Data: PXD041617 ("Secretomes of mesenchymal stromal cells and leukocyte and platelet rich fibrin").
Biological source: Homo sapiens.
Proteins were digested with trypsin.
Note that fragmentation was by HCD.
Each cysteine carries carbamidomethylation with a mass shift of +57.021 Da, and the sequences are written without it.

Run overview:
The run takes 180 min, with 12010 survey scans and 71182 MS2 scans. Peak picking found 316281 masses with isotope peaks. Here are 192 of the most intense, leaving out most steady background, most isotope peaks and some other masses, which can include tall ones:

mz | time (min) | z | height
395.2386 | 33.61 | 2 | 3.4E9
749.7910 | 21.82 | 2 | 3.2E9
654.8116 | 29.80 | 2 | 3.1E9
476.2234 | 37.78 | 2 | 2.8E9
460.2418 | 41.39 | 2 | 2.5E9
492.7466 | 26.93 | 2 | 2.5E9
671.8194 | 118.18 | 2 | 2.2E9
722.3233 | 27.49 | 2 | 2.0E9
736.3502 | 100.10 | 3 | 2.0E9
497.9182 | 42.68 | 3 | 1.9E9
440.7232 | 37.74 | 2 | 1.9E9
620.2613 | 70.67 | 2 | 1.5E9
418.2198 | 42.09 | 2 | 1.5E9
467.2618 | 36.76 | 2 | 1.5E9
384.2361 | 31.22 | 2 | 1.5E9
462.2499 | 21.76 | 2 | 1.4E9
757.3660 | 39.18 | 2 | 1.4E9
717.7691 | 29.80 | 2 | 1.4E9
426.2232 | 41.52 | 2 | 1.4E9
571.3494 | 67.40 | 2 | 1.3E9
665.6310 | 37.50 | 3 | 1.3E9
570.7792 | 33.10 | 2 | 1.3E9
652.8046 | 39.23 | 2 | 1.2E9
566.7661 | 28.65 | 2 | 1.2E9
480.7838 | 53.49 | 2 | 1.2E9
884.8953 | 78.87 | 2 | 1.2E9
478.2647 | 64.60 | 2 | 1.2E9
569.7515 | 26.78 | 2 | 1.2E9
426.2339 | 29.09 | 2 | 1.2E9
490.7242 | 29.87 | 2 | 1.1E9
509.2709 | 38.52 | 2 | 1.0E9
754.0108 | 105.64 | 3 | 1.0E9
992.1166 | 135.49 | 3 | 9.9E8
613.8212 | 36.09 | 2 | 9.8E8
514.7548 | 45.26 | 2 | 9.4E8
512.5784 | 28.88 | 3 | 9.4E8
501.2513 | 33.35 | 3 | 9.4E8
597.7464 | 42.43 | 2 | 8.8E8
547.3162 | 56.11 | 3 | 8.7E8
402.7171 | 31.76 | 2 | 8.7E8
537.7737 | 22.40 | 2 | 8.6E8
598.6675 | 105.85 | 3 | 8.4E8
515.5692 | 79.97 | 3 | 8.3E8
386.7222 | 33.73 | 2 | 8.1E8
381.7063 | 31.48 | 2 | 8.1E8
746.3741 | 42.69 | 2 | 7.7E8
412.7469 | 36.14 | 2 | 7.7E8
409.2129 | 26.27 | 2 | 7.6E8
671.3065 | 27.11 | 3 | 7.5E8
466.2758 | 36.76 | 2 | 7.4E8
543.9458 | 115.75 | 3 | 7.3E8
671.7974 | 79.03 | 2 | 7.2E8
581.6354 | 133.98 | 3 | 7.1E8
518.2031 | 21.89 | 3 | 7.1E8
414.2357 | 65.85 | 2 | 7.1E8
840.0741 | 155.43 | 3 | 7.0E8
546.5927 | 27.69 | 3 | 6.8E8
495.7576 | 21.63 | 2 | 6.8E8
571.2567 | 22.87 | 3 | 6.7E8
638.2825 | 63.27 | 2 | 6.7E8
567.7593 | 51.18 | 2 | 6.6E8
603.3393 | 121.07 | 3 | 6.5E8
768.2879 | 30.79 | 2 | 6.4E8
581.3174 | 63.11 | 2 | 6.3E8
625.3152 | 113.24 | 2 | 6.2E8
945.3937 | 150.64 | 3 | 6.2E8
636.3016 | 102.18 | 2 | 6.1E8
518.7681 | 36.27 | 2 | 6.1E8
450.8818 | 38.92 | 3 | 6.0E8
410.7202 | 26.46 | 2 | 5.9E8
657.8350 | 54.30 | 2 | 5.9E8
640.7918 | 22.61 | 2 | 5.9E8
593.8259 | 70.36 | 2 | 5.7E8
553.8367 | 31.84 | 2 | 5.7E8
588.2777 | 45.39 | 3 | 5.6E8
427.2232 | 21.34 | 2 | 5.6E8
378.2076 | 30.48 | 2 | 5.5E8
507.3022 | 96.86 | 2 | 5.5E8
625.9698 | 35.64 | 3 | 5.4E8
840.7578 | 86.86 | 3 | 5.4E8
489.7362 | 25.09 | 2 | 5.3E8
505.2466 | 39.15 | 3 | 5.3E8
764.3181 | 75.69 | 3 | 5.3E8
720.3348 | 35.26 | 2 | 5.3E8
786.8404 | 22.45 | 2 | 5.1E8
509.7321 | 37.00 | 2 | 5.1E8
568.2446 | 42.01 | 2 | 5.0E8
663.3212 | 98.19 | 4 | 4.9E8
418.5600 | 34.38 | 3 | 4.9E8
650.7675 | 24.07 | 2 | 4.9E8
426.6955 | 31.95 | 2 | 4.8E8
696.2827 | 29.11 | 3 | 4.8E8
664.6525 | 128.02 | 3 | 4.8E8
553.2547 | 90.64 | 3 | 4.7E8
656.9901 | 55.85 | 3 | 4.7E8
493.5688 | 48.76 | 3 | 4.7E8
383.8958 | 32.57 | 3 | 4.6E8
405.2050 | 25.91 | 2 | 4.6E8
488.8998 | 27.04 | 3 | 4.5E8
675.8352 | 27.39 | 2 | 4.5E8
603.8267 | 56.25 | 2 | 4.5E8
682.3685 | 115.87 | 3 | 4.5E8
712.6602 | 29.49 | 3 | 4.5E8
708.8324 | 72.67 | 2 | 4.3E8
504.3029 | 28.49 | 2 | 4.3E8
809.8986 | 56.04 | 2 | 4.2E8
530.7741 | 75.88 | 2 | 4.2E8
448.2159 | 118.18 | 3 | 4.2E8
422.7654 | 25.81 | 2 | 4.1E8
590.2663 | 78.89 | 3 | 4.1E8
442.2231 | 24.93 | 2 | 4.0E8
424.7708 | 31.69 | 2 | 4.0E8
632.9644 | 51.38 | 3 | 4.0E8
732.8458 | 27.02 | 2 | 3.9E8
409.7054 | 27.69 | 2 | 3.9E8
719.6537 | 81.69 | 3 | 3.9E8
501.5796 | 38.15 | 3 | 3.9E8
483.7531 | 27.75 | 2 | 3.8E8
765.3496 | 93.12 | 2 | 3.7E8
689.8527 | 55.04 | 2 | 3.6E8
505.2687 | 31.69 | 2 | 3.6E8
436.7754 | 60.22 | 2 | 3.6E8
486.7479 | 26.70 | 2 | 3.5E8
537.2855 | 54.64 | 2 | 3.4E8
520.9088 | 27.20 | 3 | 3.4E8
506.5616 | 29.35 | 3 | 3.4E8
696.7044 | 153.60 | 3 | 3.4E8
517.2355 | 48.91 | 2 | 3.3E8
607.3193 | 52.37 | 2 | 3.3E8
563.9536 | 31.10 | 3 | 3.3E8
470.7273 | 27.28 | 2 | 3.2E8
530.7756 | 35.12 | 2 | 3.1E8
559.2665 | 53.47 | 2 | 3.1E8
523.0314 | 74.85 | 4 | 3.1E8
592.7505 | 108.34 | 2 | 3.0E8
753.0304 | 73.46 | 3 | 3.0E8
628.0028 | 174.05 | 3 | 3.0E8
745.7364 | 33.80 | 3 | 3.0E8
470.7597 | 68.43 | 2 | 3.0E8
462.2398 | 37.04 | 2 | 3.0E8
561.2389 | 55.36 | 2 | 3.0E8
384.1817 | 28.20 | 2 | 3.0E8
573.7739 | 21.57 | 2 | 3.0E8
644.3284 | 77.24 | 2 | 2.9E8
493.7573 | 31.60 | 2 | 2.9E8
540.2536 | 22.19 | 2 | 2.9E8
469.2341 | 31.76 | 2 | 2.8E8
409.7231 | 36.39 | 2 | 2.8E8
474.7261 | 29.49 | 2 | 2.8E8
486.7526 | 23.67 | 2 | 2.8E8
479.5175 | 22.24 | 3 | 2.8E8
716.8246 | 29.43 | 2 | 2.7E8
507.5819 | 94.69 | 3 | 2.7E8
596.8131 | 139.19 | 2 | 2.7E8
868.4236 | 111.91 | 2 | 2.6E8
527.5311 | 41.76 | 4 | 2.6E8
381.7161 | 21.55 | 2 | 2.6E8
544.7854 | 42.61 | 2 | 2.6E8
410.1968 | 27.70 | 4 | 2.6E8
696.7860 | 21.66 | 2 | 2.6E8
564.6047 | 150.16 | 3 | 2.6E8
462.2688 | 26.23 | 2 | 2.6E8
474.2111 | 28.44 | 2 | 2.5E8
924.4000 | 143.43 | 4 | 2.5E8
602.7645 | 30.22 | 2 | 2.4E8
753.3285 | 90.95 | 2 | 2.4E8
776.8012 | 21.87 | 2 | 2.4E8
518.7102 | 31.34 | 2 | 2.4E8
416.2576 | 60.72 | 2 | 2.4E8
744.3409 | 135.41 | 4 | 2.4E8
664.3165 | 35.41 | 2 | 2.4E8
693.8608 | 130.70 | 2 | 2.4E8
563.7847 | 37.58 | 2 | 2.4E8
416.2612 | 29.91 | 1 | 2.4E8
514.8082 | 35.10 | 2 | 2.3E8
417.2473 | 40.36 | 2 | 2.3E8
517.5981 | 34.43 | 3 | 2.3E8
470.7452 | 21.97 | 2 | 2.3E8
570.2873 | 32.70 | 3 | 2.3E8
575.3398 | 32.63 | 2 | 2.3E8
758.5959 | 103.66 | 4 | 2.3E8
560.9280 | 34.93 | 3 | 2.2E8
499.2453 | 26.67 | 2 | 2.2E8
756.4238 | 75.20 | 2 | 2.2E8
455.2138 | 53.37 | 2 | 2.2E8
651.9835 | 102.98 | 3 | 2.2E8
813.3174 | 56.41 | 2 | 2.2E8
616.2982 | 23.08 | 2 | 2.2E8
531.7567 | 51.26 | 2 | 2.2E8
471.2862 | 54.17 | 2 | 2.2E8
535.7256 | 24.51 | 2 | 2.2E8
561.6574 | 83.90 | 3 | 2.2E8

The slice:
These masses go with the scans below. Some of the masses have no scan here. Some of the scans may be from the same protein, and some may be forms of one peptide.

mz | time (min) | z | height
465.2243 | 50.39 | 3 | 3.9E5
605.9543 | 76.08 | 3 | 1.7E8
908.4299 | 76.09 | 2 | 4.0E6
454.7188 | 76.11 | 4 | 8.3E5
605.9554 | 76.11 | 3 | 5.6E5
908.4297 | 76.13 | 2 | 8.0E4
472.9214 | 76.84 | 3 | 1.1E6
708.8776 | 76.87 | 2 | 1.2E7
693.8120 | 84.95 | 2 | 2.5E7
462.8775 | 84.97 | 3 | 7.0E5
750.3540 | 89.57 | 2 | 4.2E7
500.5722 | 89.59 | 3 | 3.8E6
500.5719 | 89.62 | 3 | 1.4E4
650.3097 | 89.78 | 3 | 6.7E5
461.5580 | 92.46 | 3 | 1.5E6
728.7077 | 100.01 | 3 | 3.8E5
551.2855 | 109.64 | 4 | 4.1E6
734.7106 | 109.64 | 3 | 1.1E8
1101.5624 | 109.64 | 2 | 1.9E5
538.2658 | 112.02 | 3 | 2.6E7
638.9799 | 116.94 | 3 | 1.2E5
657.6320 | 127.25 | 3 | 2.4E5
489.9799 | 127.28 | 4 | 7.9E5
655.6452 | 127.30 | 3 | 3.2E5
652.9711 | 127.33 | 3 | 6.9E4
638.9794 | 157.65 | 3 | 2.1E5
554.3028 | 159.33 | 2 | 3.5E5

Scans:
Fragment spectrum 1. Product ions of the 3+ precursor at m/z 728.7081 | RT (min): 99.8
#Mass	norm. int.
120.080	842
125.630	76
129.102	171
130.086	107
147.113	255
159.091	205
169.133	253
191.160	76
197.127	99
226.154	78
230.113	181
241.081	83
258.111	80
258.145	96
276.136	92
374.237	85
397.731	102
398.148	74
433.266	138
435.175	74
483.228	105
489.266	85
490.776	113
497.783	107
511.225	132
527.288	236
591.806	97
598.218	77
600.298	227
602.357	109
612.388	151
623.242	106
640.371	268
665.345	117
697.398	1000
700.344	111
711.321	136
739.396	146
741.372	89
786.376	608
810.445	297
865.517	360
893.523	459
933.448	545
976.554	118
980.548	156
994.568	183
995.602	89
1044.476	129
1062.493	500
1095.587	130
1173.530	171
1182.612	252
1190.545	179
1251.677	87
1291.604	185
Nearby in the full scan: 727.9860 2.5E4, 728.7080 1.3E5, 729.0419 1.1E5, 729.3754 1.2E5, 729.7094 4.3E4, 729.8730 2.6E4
Peptide call: LREQLGPVTQEFWD[Dehydrated]NLEK
Certainty: 60%
Alternative assignments: LREQLGPVTQEFWDNLE[Dehydrated]K (prob. 30%)
Identified fragments, taking the likeliest candidate: 147.113 (y1), 600.298 (y5), 786.376 (y6), 933.448 (y7), 1062.493 (y8), 1190.545 (y9), 1291.604 (y10), 527.288 (b4), 640.371 (b5), 697.398 (b6), 397.731 (b7²⁺), 893.523 (b8), 994.568 (b9), 497.783 (b9²⁺), 1251.677 (b11), 129.102 (y1-H2O), 130.086 (y1-NH3), 258.145 (y2-H2O), 1044.476 (y8-H2O), 1173.530 (y9-NH3), 976.554 (b9-H2O), 489.266 (b9-NH3²⁺), 169.133 (PV-CO internal), 197.127 (PV internal), 230.113 (TQ internal), 398.148 (WD[Dehydrated]N internal), 120.080 (imm F), 159.091 (imm W)

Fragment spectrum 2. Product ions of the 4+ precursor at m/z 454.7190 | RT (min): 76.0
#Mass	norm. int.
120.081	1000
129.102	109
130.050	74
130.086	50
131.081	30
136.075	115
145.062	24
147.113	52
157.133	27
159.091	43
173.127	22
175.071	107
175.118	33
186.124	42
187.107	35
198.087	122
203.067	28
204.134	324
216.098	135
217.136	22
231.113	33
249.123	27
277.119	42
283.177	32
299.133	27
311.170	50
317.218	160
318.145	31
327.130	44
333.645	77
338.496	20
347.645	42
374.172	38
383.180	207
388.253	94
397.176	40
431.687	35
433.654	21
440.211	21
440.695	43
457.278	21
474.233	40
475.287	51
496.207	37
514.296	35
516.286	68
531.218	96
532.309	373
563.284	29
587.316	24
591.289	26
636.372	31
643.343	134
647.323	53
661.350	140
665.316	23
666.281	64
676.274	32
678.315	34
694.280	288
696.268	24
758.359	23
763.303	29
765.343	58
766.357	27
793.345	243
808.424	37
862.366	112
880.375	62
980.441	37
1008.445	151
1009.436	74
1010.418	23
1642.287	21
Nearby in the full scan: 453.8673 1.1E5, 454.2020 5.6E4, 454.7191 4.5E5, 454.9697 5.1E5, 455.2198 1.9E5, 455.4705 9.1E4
Peptide call: DSGRDYVSQFEGSALGK
Certainty: 99%
Identified fragments: 147.113 (y1), 204.134 (y2), 317.218 (y3), 388.253 (y4), 475.287 (y5), 532.309 (y6), 661.350 (y7), 808.424 (y8), 203.067 (b2), 531.218 (b5), 694.280 (b6), 347.645 (b6²⁺), 793.345 (b7), 397.176 (b7²⁺), 880.375 (b8), 440.695 (b8²⁺), 1008.445 (b9), 129.102 (y1-H2O), 130.086 (y1-NH3), 186.124 (y2-H2O), 187.107 (y2-NH3), 457.278 (y5-H2O), 514.296 (y6-H2O), 643.343 (y7-H2O), 676.274 (b6-H2O), 862.366 (b8-H2O), 431.687 (b8-H2O²⁺), 496.207 (b9-NH3²⁺), 175.071 (a2), 666.281 (a6), 980.441 (a9), 145.062 (SG internal), 198.087 (SQ-H2O internal), 216.098 (SQ internal), 249.123 (FE-CO internal), 277.119 (FE internal), 120.081 (imm F), 136.075 (imm Y)

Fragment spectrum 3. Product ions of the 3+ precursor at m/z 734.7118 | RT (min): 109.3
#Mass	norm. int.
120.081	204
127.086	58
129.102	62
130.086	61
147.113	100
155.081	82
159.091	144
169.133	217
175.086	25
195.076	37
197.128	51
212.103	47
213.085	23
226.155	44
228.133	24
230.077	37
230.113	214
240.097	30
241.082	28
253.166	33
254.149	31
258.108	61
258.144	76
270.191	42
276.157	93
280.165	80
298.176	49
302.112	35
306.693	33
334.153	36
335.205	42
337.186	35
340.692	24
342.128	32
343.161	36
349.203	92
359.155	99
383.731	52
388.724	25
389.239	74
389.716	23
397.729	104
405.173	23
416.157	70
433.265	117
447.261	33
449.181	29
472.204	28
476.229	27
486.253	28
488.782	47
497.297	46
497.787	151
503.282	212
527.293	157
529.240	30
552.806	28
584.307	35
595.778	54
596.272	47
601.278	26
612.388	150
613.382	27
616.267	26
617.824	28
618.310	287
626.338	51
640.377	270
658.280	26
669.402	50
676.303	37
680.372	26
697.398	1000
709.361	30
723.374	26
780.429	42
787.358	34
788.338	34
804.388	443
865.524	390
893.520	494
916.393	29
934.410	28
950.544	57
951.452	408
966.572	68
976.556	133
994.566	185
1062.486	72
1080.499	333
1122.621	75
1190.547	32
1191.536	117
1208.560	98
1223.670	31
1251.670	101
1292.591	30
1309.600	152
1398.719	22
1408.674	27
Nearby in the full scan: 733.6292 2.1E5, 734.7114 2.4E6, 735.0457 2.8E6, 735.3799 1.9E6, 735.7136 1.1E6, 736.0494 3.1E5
Peptide call: LREQLGPVTQEFWDNLEK
Certainty: 99%
Identified fragments: 147.113 (y1), 276.157 (y2), 389.239 (y3), 503.282 (y4), 618.310 (y5), 804.388 (y6), 951.452 (y7), 476.229 (y7²⁺), 1080.499 (y8), 1208.560 (y9), 1309.600 (y10), 1408.674 (y11), 270.191 (b2), 527.293 (b4), 640.377 (b5), 697.398 (b6), 349.203 (b6²⁺), 397.729 (b7²⁺), 893.520 (b8), 447.261 (b8²⁺), 994.566 (b9), 497.787 (b9²⁺), 1122.621 (b10), 1251.670 (b11), 626.338 (b11²⁺), 129.102 (y1-H2O), 130.086 (y1-NH3), 258.144 (y2-H2O), 486.253 (y4-NH3), 601.278 (y5-NH3), 787.358 (y6-NH3), 1062.486 (y8-H2O), 1190.547 (y9-H2O), 1191.536 (y9-NH3), 595.778 (y9-H2O²⁺), 596.272 (y9-NH3²⁺), 253.166 (b2-NH3), 127.086 (b2-NH3²⁺), 680.372 (b6-NH3), 340.692 (b6-NH3²⁺), 388.724 (b7-H2O²⁺), 976.556 (b9-H2O), 488.782 (b9-H2O²⁺), 552.806 (b10-H2O²⁺), 617.824 (b11-NH3²⁺), 669.402 (a6), 865.524 (a8), 966.572 (a9), 1223.670 (a11), 155.081 (GP internal), 169.133 (PV-CO internal), 197.128 (PV internal), 212.103 (TQ-H2O internal), 228.133 (NL internal), 230.077 (DN internal), 230.113 (TQ internal), 240.097 (EQ-H2O internal), 254.149 (GPV internal), 258.108 (EQ internal), 280.165 (PVT-H2O internal), 298.176 (PVT internal), 302.112 (WD internal), 334.153 (FW internal), 343.161 (DNL internal), 359.155 (TQE internal), 405.173 (QEF internal), 416.157 (WDN internal), 449.181 (FWD internal), 472.204 (DNLE internal), 529.240 (WDNL internal), 120.081 (imm F), 159.091 (imm W)

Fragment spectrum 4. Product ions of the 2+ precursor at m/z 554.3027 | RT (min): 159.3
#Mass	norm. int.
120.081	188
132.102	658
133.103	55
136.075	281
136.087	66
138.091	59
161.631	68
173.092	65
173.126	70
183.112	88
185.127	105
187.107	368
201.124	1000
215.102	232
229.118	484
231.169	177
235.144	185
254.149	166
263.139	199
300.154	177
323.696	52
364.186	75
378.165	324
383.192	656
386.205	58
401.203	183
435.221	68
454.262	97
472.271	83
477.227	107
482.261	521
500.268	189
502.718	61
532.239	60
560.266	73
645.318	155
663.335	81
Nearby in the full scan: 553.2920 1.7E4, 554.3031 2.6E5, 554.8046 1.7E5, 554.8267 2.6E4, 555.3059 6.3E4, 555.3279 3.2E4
Peptide call: DLATVYVDVL
Certainty: 99%
Identified fragments: 132.102 (y1), 231.169 (y2), 229.118 (b2), 300.154 (b3), 401.203 (b4), 500.268 (b5), 663.335 (b6), 383.192 (b4-H2O), 482.261 (b5-H2O), 645.318 (b6-H2O), 201.124 (a2), 173.092 (AT internal), 185.127 (LA internal), 187.107 (VD-CO internal), 215.102 (VD internal), 235.144 (VY-CO internal), 263.139 (VY internal), 364.186 (TVY internal), 378.165 (YVD internal), 435.221 (ATVY internal), 136.075 (imm Y)

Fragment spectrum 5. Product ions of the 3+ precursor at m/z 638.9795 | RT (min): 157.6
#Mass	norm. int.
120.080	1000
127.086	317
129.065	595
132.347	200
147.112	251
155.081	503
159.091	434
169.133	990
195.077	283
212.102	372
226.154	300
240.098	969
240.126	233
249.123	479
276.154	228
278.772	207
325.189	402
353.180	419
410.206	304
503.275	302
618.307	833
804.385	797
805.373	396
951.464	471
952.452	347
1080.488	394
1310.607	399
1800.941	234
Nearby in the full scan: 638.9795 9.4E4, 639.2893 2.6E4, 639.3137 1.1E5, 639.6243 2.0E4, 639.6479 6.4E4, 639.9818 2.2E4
Against scan 3, this peptide measures about 287.20 Da lighter. Shared peaks include that scan's y1, y2, y4, y5, y6, y7 and y8. Shifted by that mass: that scan's b4 to 240.098 (b2 here), b5 to 353.180 (b3 here), b6 to 410.206 (b4 here).
Peptide call: [Glu->pyro-Glu]-EQLGPVTQEFWDNLEK
Certainty: 70%
Identified fragments: 147.112 (y1), 276.154 (y2), 503.275 (y4), 618.307 (y5), 804.385 (y6), 951.464 (y7), 1080.488 (y8), 240.098 (b2), 353.180 (b3), 410.206 (b4), 212.102 (a2), 325.189 (a3), 127.086 (GP-CO internal), 155.081 (GP internal), 120.080 (imm F), 159.091 (imm W)

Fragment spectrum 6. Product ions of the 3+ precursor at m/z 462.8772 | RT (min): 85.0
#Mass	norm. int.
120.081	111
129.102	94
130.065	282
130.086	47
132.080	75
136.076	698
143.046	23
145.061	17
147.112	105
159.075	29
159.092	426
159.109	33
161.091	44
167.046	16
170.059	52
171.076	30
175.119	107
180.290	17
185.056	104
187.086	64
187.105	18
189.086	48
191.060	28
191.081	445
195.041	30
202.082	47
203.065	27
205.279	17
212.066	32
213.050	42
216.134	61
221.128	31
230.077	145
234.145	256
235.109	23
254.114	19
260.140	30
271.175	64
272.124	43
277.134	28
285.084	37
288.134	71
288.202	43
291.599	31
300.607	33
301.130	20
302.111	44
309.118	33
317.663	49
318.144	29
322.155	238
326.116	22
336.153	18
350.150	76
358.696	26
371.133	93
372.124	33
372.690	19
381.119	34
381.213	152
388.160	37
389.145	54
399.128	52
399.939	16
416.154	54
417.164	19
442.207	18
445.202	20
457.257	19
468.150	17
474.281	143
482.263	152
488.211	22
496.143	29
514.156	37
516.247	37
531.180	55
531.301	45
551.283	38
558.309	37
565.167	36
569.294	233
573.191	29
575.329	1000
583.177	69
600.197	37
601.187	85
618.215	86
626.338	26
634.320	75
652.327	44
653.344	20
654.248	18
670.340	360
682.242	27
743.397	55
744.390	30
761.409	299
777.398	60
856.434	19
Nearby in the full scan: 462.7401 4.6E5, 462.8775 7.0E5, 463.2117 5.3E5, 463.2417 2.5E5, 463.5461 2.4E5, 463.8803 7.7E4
Peptide call: DNWDSVTSTFSK
Certainty: 99%
Identified fragments: 147.112 (y1), 234.145 (y2), 381.213 (y3), 482.263 (y4), 569.294 (y5), 670.340 (y6), 856.434 (y8), 230.077 (b2), 416.154 (b3), 531.180 (b4), 618.215 (b5), 129.102 (y1-H2O), 130.086 (y1-NH3), 216.134 (y2-H2O), 551.283 (y5-H2O), 652.327 (y6-H2O), 212.066 (b2-H2O), 213.050 (b2-NH3), 399.128 (b3-NH3), 514.156 (b4-NH3), 601.187 (b5-NH3), 202.082 (a2), 388.160 (a3), 318.144 (STF-H2O internal), 336.153 (STF internal), 371.133 (WDS-H2O internal), 389.145 (WDS internal), 488.211 (WDSV internal), 120.081 (imm F), 159.092 (imm W)

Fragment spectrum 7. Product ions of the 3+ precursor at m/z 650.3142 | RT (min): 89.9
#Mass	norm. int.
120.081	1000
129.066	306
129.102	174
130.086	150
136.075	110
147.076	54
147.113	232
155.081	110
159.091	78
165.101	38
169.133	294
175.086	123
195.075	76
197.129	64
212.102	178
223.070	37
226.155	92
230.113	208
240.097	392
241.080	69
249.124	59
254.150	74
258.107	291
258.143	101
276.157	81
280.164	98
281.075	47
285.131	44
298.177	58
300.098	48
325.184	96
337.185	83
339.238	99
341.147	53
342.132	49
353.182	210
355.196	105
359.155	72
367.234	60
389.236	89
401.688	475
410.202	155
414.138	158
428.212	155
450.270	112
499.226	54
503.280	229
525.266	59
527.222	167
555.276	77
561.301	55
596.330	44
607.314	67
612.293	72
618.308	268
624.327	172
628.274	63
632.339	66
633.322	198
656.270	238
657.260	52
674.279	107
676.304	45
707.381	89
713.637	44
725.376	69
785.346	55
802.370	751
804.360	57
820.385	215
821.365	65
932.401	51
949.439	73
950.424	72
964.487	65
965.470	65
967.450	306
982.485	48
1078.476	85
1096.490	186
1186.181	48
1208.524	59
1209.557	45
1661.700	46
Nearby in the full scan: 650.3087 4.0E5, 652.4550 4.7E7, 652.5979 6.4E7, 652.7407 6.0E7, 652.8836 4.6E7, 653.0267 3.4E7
Against scan 3, the neutral mass is about 253.19 Da lighter. The peaks in common include that scan's y1, y2, y3, y4 and y5.
Peptide call: EQLGPVTQEFW[Oxidation]DNLEK
Certainty: 90%
Identified fragments: 147.113 (y1), 276.157 (y2), 389.236 (y3), 503.280 (y4), 618.308 (y5), 820.385 (y6), 967.450 (y7), 1096.490 (y8), 258.107 (b2), 428.212 (b4), 525.266 (b5), 624.327 (b6), 725.376 (b7), 982.485 (b9), 129.102 (y1-H2O), 130.086 (y1-NH3), 258.143 (y2-H2O), 802.370 (y6-H2O), 401.688 (y6-H2O²⁺), 949.439 (y7-H2O), 950.424 (y7-NH3), 1078.476 (y8-H2O), 240.097 (b2-H2O), 241.080 (b2-NH3), 353.182 (b3-H2O), 410.202 (b4-H2O), 230.113 (a2), 155.081 (GP internal), 169.133 (PV-CO internal), 197.129 (PV internal), 254.150 (GPV internal), 280.164 (PVT-H2O internal), 298.177 (PVT internal), 341.147 (TQE-H2O internal), 355.196 (GPVT internal), 359.155 (TQE internal), 367.234 (LGPV internal), 555.276 (PVTQE internal), 120.081 (imm F), 159.091 (imm W)

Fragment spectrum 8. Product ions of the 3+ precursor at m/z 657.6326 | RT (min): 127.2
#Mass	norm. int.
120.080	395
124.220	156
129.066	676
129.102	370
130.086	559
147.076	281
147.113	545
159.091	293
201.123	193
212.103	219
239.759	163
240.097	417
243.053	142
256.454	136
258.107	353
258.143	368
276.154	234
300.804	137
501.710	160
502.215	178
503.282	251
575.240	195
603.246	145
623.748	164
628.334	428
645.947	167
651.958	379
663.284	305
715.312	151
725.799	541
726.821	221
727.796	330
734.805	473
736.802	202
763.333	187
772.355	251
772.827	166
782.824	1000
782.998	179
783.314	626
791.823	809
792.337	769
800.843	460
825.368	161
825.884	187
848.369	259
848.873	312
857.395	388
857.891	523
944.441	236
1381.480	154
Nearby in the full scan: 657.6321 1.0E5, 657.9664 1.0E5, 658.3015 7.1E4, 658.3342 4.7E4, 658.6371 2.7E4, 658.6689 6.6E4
Peptide call: EQLGPVTQEFWDNLEK plus a calcium ion in place of two protons (+37.947 Da), site not determined
Certainty: 40%
Identified fragments: 147.113 (y1), 276.154 (y2), 503.282 (y4), 623.748 (y9²⁺), 772.355 (y12²⁺), 800.843 (y13²⁺), 857.395 (y14²⁺), 258.107 (b2), 129.102 (y1-H2O), 130.086 (y1-NH3), 258.143 (y2-H2O), 715.312 (y11-NH3²⁺), 763.333 (y12-H2O²⁺), 792.337 (y13-NH3²⁺), 848.873 (y14-NH3²⁺), 240.097 (b2-H2O), 651.958 (precursor-NH3³⁺), 120.080 (imm F), 159.091 (imm W), 857.891 (y14²⁺ M+1)

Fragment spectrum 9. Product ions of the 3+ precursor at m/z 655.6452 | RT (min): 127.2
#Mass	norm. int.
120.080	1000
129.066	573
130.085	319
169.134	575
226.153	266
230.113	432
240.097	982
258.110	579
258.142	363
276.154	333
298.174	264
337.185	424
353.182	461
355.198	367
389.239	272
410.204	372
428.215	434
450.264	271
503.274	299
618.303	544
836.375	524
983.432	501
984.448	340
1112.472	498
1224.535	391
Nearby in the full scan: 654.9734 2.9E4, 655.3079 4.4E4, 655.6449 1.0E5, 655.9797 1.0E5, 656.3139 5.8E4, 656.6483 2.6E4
Compared with scan 7, the neutral mass is about 15.99 Da heavier. Recurring here: scan 7's b2, b4, y2, y3, y4 and y5. Moved by the same mass: that scan's y6 to 836.375, y7 to 983.432, y8 to 1112.472.
Peptide call: EQLGPVTQEFW[Dioxidation]DNLEK
Certainty: 90%
Identified fragments: 276.154 (y2), 389.239 (y3), 503.274 (y4), 618.303 (y5), 836.375 (y6), 983.432 (y7), 1112.472 (y8), 258.110 (b2), 428.215 (b4), 130.085 (y1-NH3), 258.142 (y2-H2O), 240.097 (b2-H2O), 353.182 (b3-H2O), 410.204 (b4-H2O), 230.113 (a2), 298.174 (PVT internal), 355.198 (GPVT internal), 120.080 (imm F)

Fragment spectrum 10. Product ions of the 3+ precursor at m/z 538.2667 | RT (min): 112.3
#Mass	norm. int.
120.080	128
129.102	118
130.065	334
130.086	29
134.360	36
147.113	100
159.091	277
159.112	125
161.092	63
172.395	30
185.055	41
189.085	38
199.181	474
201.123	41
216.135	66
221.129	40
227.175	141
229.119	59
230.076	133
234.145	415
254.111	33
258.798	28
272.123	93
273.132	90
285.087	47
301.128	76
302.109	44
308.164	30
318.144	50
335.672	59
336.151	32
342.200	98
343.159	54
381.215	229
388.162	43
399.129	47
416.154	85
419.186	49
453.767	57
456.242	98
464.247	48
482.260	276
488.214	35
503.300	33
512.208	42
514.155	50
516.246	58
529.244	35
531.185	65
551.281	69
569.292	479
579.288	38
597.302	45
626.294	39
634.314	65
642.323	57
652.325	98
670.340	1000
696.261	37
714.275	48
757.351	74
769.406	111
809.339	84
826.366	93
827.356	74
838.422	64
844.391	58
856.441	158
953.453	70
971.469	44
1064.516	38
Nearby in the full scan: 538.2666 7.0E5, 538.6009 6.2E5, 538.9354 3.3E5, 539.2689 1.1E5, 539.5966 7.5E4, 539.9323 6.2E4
Relative to scan 6, the neutral mass is about 226.17 Da heavier. Recurring here: scan 6's y1, y2, y3, y4, y5, y6 and y8. Shifted by that mass: scan 6's b2 to 456.242 (b4 here), b3 to 642.323 (b5 here), b4 to 757.351 (b6 here), b5 to 844.391 (b7 here).
Peptide call: LLDNWDSVTSTFSK
Certainty: 99%
Identified fragments: 147.113 (y1), 234.145 (y2), 381.215 (y3), 482.260 (y4), 569.292 (y5), 670.340 (y6), 335.672 (y6²⁺), 769.406 (y7), 856.441 (y8), 971.469 (y9), 227.175 (b2), 342.200 (b3), 456.242 (b4), 642.323 (b5), 757.351 (b6), 844.391 (b7), 129.102 (y1-H2O), 130.086 (y1-NH3), 216.135 (y2-H2O), 464.247 (y4-H2O), 551.281 (y5-H2O), 652.325 (y6-H2O), 838.422 (y8-H2O), 953.453 (y9-H2O), 826.366 (b7-H2O), 827.356 (b7-NH3), 199.181 (a2), 161.092 (TS-CO internal), 189.085 (TS internal), 201.123 (VT internal), 229.119 (LD internal), 230.076 (DN internal), 273.132 (NW-CO internal), 301.128 (NW internal), 343.159 (LDN internal), 416.154 (DNW internal), 488.214 (WDSV internal), 529.244 (LDNW internal), 531.185 (DNWD internal), 120.080 (imm F), 159.091 (imm W)

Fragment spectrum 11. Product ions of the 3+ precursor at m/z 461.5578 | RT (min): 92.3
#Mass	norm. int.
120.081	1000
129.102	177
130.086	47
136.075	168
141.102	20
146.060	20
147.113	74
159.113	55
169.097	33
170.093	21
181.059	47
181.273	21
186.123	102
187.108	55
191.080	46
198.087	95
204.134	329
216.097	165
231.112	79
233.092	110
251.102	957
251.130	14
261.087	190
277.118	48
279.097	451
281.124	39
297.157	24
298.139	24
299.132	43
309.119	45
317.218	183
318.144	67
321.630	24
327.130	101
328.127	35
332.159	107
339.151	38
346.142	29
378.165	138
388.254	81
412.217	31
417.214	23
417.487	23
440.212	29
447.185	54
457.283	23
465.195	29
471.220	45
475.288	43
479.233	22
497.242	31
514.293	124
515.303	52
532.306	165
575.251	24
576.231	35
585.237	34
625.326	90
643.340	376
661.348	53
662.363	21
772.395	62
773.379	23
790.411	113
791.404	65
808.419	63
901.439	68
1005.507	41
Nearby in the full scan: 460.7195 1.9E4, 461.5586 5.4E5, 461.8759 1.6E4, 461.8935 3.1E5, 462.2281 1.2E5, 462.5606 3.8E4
Against scan 2, this peptide measures about 433.20 Da lighter. Shared peaks include scan 2's y1, y2, y3, y4, y5 and y6.
Peptide call: DYVSQFE[Dehydrated]GSALGK
Certainty: 85%
Identified fragments: 147.113 (y1), 204.134 (y2), 317.218 (y3), 159.113 (y3²⁺), 388.254 (y4), 475.288 (y5), 532.306 (y6), 643.340 (y7), 790.411 (y8), 1005.507 (y10), 279.097 (b2), 378.165 (b3), 465.195 (b4), 129.102 (y1-H2O), 130.086 (y1-NH3), 186.123 (y2-H2O), 187.108 (y2-NH3), 514.293 (y6-H2O), 625.326 (y7-H2O), 772.395 (y8-H2O), 773.379 (y8-NH3), 901.439 (y9-NH3), 261.087 (b2-H2O), 447.185 (b4-H2O), 575.251 (b5-H2O), 576.231 (b5-NH3), 251.102 (a2), 198.087 (SQ-H2O internal), 216.097 (SQ internal), 327.130 (E[Dehydrated]GSA internal), 120.081 (imm F), 136.075 (imm Y)

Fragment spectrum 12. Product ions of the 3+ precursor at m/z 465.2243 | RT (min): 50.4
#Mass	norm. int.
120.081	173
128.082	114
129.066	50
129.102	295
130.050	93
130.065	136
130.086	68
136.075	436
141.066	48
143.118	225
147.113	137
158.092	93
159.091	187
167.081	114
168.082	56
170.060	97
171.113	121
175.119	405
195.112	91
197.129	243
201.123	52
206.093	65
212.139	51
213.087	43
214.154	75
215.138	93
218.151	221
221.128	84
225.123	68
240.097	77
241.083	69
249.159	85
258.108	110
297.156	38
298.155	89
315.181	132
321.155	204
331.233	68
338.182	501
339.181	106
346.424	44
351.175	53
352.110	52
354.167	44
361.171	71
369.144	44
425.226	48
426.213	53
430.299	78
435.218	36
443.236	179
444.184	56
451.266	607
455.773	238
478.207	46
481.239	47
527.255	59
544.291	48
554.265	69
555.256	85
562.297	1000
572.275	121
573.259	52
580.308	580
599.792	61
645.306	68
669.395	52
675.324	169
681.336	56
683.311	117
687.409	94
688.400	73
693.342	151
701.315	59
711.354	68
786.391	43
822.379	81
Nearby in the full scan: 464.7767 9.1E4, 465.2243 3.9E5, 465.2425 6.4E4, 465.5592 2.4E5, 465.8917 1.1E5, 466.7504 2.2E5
Peptide call: KWQEEME[Dehydrated]LYR
Certainty: 75%
Alternative assignments: KWQEE[Dehydrated]MELYR (prob. 15%)
Identified fragments, taking the likeliest candidate: 175.119 (y1), 338.182 (y2), 451.266 (y3), 562.297 (y4), 693.342 (y5), 822.379 (y6), 315.181 (b2), 158.092 (b2²⁺), 443.236 (b3), 572.275 (b4), 701.315 (b5), 321.155 (y2-NH3), 544.291 (y4-H2O), 675.324 (y5-H2O), 298.155 (b2-NH3), 425.226 (b3-H2O), 426.213 (b3-NH3), 554.265 (b4-H2O), 555.256 (b4-NH3), 683.311 (b5-H2O), 197.129 (E[Dehydrated]L-CO internal), 225.123 (E[Dehydrated]L internal), 240.097 (QE-H2O internal), 258.108 (QE internal), 444.184 (WQE internal), 136.075 (imm Y), 159.091 (imm W)

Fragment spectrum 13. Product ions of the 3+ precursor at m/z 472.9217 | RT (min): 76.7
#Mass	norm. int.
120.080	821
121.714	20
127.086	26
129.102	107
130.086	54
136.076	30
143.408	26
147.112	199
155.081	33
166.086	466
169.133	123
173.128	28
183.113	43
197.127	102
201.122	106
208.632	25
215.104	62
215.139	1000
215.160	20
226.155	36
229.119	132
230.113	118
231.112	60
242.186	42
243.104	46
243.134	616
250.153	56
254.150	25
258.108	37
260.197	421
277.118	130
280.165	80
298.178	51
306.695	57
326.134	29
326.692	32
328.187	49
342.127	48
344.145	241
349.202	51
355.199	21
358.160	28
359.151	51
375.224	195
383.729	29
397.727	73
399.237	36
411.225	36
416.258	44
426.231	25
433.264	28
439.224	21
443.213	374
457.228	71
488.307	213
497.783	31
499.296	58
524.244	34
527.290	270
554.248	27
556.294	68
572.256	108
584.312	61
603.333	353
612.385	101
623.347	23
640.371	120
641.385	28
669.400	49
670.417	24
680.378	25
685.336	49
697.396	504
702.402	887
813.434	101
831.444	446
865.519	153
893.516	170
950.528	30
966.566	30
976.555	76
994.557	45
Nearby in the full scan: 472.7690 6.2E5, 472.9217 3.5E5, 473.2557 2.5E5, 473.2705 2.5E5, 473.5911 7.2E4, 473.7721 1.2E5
Compared with scan 3, this peptide measures about 785.37 Da lighter. The peaks in common include that scan's b4, b5, b6, b6²⁺, b7²⁺, b8, b9 and b9²⁺. Moved by the same mass: that scan's y7 to 166.086 (y1 here).
Peptide call: LREQLGPVTQEF
Certainty: 99%
Identified fragments: 166.086 (y1), 399.237 (b3), 527.290 (b4), 640.371 (b5), 697.396 (b6), 349.202 (b6²⁺), 397.727 (b7²⁺), 893.516 (b8), 994.557 (b9), 497.783 (b9²⁺), 277.118 (y2-H2O), 127.086 (b2-NH3²⁺), 623.347 (b5-NH3), 680.378 (b6-NH3), 976.555 (b9-H2O), 499.296 (a4), 669.400 (a6), 865.519 (a8), 966.566 (a9), 254.150 (GPV internal), 280.165 (PVT-H2O internal), 298.178 (PVT internal), 355.199 (GPVT internal), 426.231 (PVTQ internal), 120.080 (imm F)

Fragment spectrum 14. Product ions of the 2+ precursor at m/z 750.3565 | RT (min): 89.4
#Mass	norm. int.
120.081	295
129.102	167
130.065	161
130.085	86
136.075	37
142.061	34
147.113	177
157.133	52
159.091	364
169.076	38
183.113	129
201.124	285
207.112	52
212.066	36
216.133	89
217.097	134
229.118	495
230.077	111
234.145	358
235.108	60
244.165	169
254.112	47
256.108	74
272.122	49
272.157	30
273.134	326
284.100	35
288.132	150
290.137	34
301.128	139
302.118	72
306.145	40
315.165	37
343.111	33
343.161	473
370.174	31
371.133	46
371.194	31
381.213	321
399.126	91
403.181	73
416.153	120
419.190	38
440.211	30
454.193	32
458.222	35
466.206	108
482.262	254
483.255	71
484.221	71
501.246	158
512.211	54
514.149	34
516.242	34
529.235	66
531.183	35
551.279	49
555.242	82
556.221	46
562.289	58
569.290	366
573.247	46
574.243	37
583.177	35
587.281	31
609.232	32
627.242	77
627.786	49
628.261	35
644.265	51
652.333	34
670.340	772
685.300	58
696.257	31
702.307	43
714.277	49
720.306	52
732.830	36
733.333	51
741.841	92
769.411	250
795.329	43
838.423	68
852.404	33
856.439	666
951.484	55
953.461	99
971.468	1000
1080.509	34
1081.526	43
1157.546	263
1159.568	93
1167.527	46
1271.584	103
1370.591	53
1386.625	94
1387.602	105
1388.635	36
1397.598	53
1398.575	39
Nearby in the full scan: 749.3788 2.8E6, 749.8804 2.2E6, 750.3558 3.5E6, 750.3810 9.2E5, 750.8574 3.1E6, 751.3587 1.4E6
Relative to scan 10, the neutral mass is about 113.08 Da lighter. Recurring here: scan 10's y2, y3, y4, y5, y6, y7, y8 and y9. Shifted by that mass: scan 10's b3 to 229.118 (b2 here), b4 to 343.161 (b3 here), b5 to 529.235 (b4 here), b6 to 644.265 (b5 here).
Peptide call: LDNWDSVTSTFSK
Certainty: 99%
Identified fragments: 147.113 (y1), 234.145 (y2), 381.213 (y3), 482.262 (y4), 569.290 (y5), 670.340 (y6), 769.411 (y7), 856.439 (y8), 971.468 (y9), 1157.546 (y10), 1271.584 (y11), 1386.625 (y12), 229.118 (b2), 343.161 (b3), 529.235 (b4), 644.265 (b5), 129.102 (y1-H2O), 130.085 (y1-NH3), 216.133 (y2-H2O), 551.279 (y5-H2O), 652.333 (y6-H2O), 838.423 (y8-H2O), 953.461 (y9-H2O), 627.786 (y11-NH3²⁺), 685.300 (y12-NH3²⁺), 512.211 (b4-NH3), 627.242 (b5-NH3), 714.277 (b6-NH3), 201.124 (a2), 315.165 (a3), 501.246 (a4), 741.841 (precursor-NH3²⁺), 207.112 (FS-CO internal), 217.097 (FS-H2O internal), 230.077 (DN internal), 235.108 (FS internal), 272.122 (TST-H2O internal), 273.134 (NW-CO internal), 290.137 (TST internal), 301.128 (NW internal), 403.181 (DSVT internal), 416.153 (DNW internal), 531.183 (DNWD internal), 120.081 (imm F), 159.091 (imm W)

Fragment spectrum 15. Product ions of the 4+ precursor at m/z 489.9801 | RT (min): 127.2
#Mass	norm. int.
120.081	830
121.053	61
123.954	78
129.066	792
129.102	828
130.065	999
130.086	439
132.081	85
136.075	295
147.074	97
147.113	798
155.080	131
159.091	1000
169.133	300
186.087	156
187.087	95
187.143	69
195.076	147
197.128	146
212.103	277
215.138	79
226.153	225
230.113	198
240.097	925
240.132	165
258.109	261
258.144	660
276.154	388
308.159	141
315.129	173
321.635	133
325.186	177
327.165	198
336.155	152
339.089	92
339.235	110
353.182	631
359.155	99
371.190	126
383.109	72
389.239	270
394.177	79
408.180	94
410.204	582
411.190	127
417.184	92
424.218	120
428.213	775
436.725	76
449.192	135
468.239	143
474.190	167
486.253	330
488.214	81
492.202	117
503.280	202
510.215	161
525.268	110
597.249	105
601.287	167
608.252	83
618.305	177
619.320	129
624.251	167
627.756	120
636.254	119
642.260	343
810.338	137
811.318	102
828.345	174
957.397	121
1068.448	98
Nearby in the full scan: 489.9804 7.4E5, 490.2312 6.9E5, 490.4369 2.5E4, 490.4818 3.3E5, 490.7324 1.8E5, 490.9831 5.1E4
Against scan 7, the neutral mass is about 7.97 Da heavier. The peaks in common include scan 7's b2, b4, b5, y1, y2, y3 and y4. Shifted by that mass: scan 7's y6 to 828.345.
Peptide call: EQLGPVTQEFWDNLEK + an aluminium ion in place of three protons (+23.958 Da) (site open)
Certainty: 90%
Identified fragments: 147.113 (y1), 276.154 (y2), 389.239 (y3), 503.280 (y4), 642.260 (y5), 321.635 (y5²⁺), 828.345 (y6), 488.214 (y7²⁺), 258.109 (b2), 371.190 (b3), 428.213 (b4), 525.268 (b5), 129.102 (y1-H2O), 130.086 (y1-NH3), 258.144 (y2-H2O), 486.253 (y4-NH3), 624.251 (y5-H2O), 810.338 (y6-H2O), 811.318 (y6-NH3), 957.397 (y7-H2O), 608.252 (y9-NH3²⁺), 240.097 (b2-H2O), 353.182 (b3-H2O), 410.204 (b4-H2O), 411.190 (b4-NH3), 230.113 (a2), 155.080 (GP internal), 169.133 (PV-CO internal), 197.128 (PV internal), 359.155 (TQE internal), 120.081 (imm F), 159.091 (imm W)

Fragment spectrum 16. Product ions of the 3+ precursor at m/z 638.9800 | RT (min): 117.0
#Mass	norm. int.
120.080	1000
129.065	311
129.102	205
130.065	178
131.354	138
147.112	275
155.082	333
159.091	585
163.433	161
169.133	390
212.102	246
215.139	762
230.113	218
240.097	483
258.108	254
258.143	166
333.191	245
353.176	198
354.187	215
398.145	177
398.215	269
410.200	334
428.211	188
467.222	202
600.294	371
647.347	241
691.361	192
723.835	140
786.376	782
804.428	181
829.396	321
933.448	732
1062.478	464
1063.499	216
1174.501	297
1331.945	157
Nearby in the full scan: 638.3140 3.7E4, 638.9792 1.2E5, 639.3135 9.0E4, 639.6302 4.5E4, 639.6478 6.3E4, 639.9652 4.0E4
Against scan 7, the neutral mass is about 34.00 Da lighter. Recurring here: scan 7's b2, b4 and y1. Moved by the same mass: that scan's y6 to 786.376, y7 to 933.448, y8 to 1062.478.
Peptide call: EQLGPVTQEFWD[Dehydrated]NLEK
Certainty: 55%
Alternative assignments: EQLGPVTQEFWDNLE[Dehydrated]K (prob. 35%)
Identified fragments, taking the likeliest candidate: 147.112 (y1), 600.294 (y5), 786.376 (y6), 933.448 (y7), 467.222 (y7²⁺), 1062.478 (y8), 829.396 (y14²⁺), 258.108 (b2), 428.211 (b4), 129.102 (y1-H2O), 258.143 (y2-H2O), 130.065 (y2-NH3²⁺), 240.097 (b2-H2O), 353.176 (b3-H2O), 410.200 (b4-H2O), 230.113 (a2), 155.082 (GP internal), 398.145 (WD[Dehydrated]N internal), 120.080 (imm F), 159.091 (imm W)

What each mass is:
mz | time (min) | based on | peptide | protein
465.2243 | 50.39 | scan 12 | KWQEEME[Dehydrated]LYR (site uncertain) | APOA1
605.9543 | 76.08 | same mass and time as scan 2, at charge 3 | DSGRDYVSQFEGSALGK | APOA1
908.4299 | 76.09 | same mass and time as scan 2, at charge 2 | DSGRDYVSQFEGSALGK | APOA1
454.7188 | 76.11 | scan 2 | DSGRDYVSQFEGSALGK | APOA1
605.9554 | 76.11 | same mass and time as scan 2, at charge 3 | DSGRDYVSQFEGSALGK | APOA1
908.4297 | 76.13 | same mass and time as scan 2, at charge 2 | DSGRDYVSQFEGSALGK | APOA1
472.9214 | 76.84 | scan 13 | LREQLGPVTQEF | APOA1
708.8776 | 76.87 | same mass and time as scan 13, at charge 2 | LREQLGPVTQEF | APOA1
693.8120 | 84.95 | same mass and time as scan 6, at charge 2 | DNWDSVTSTFSK | APOA1
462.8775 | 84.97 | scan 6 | DNWDSVTSTFSK | APOA1
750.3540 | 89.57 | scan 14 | LDNWDSVTSTFSK | APOA1
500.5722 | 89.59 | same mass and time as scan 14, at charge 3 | LDNWDSVTSTFSK | APOA1
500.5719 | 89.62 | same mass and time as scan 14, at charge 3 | LDNWDSVTSTFSK | APOA1
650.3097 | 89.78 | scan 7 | EQLGPVTQEFW[Oxidation]DNLEK | APOA1
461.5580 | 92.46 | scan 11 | DYVSQFE[Dehydrated]GSALGK | APOA1
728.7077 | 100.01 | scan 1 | LREQLGPVTQEFWD[Dehydrated]NLEK (site uncertain) | APOA1
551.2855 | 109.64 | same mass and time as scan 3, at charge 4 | LREQLGPVTQEFWDNLEK | APOA1
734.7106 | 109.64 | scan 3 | LREQLGPVTQEFWDNLEK | APOA1
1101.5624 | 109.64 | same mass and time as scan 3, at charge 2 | LREQLGPVTQEFWDNLEK | APOA1
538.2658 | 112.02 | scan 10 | LLDNWDSVTSTFSK | APOA1
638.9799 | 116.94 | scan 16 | EQLGPVTQEFWD[Dehydrated]NLEK (site uncertain) | APOA1
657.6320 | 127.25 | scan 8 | EQLGPVTQEFWDNLEK + a calcium ion in place of two protons (+37.947 Da) (site open) (only a guess) | APOA1, if the peptide is right
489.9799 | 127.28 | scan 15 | EQLGPVTQEFWDNLEK, carrying an aluminium ion in place of three protons (+23.958 Da) at an undetermined site | APOA1
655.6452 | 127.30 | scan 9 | EQLGPVTQEFW[Dioxidation]DNLEK | APOA1
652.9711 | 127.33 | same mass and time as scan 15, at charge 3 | EQLGPVTQEFWDNLEK with an aluminium ion in place of three protons (+23.958 Da) (unlocalised) | APOA1
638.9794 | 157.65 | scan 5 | [Glu->pyro-Glu]-EQLGPVTQEFWDNLEK (uncertain) | APOA1, if the peptide is right
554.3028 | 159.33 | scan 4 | DLATVYVDVL | APOA1

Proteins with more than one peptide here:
- Scans 1, 2, 3, 4, 6, 7, 9, 10, 11, 12, 13, 14, 15 and 16: 10 peptides of Apolipoprotein A-I (APOA1, P02647). These scans cover residues 37-46, 48-64, 70-101 and 131-140 of its 267 residues. Scans 5 and 8 may belong here too.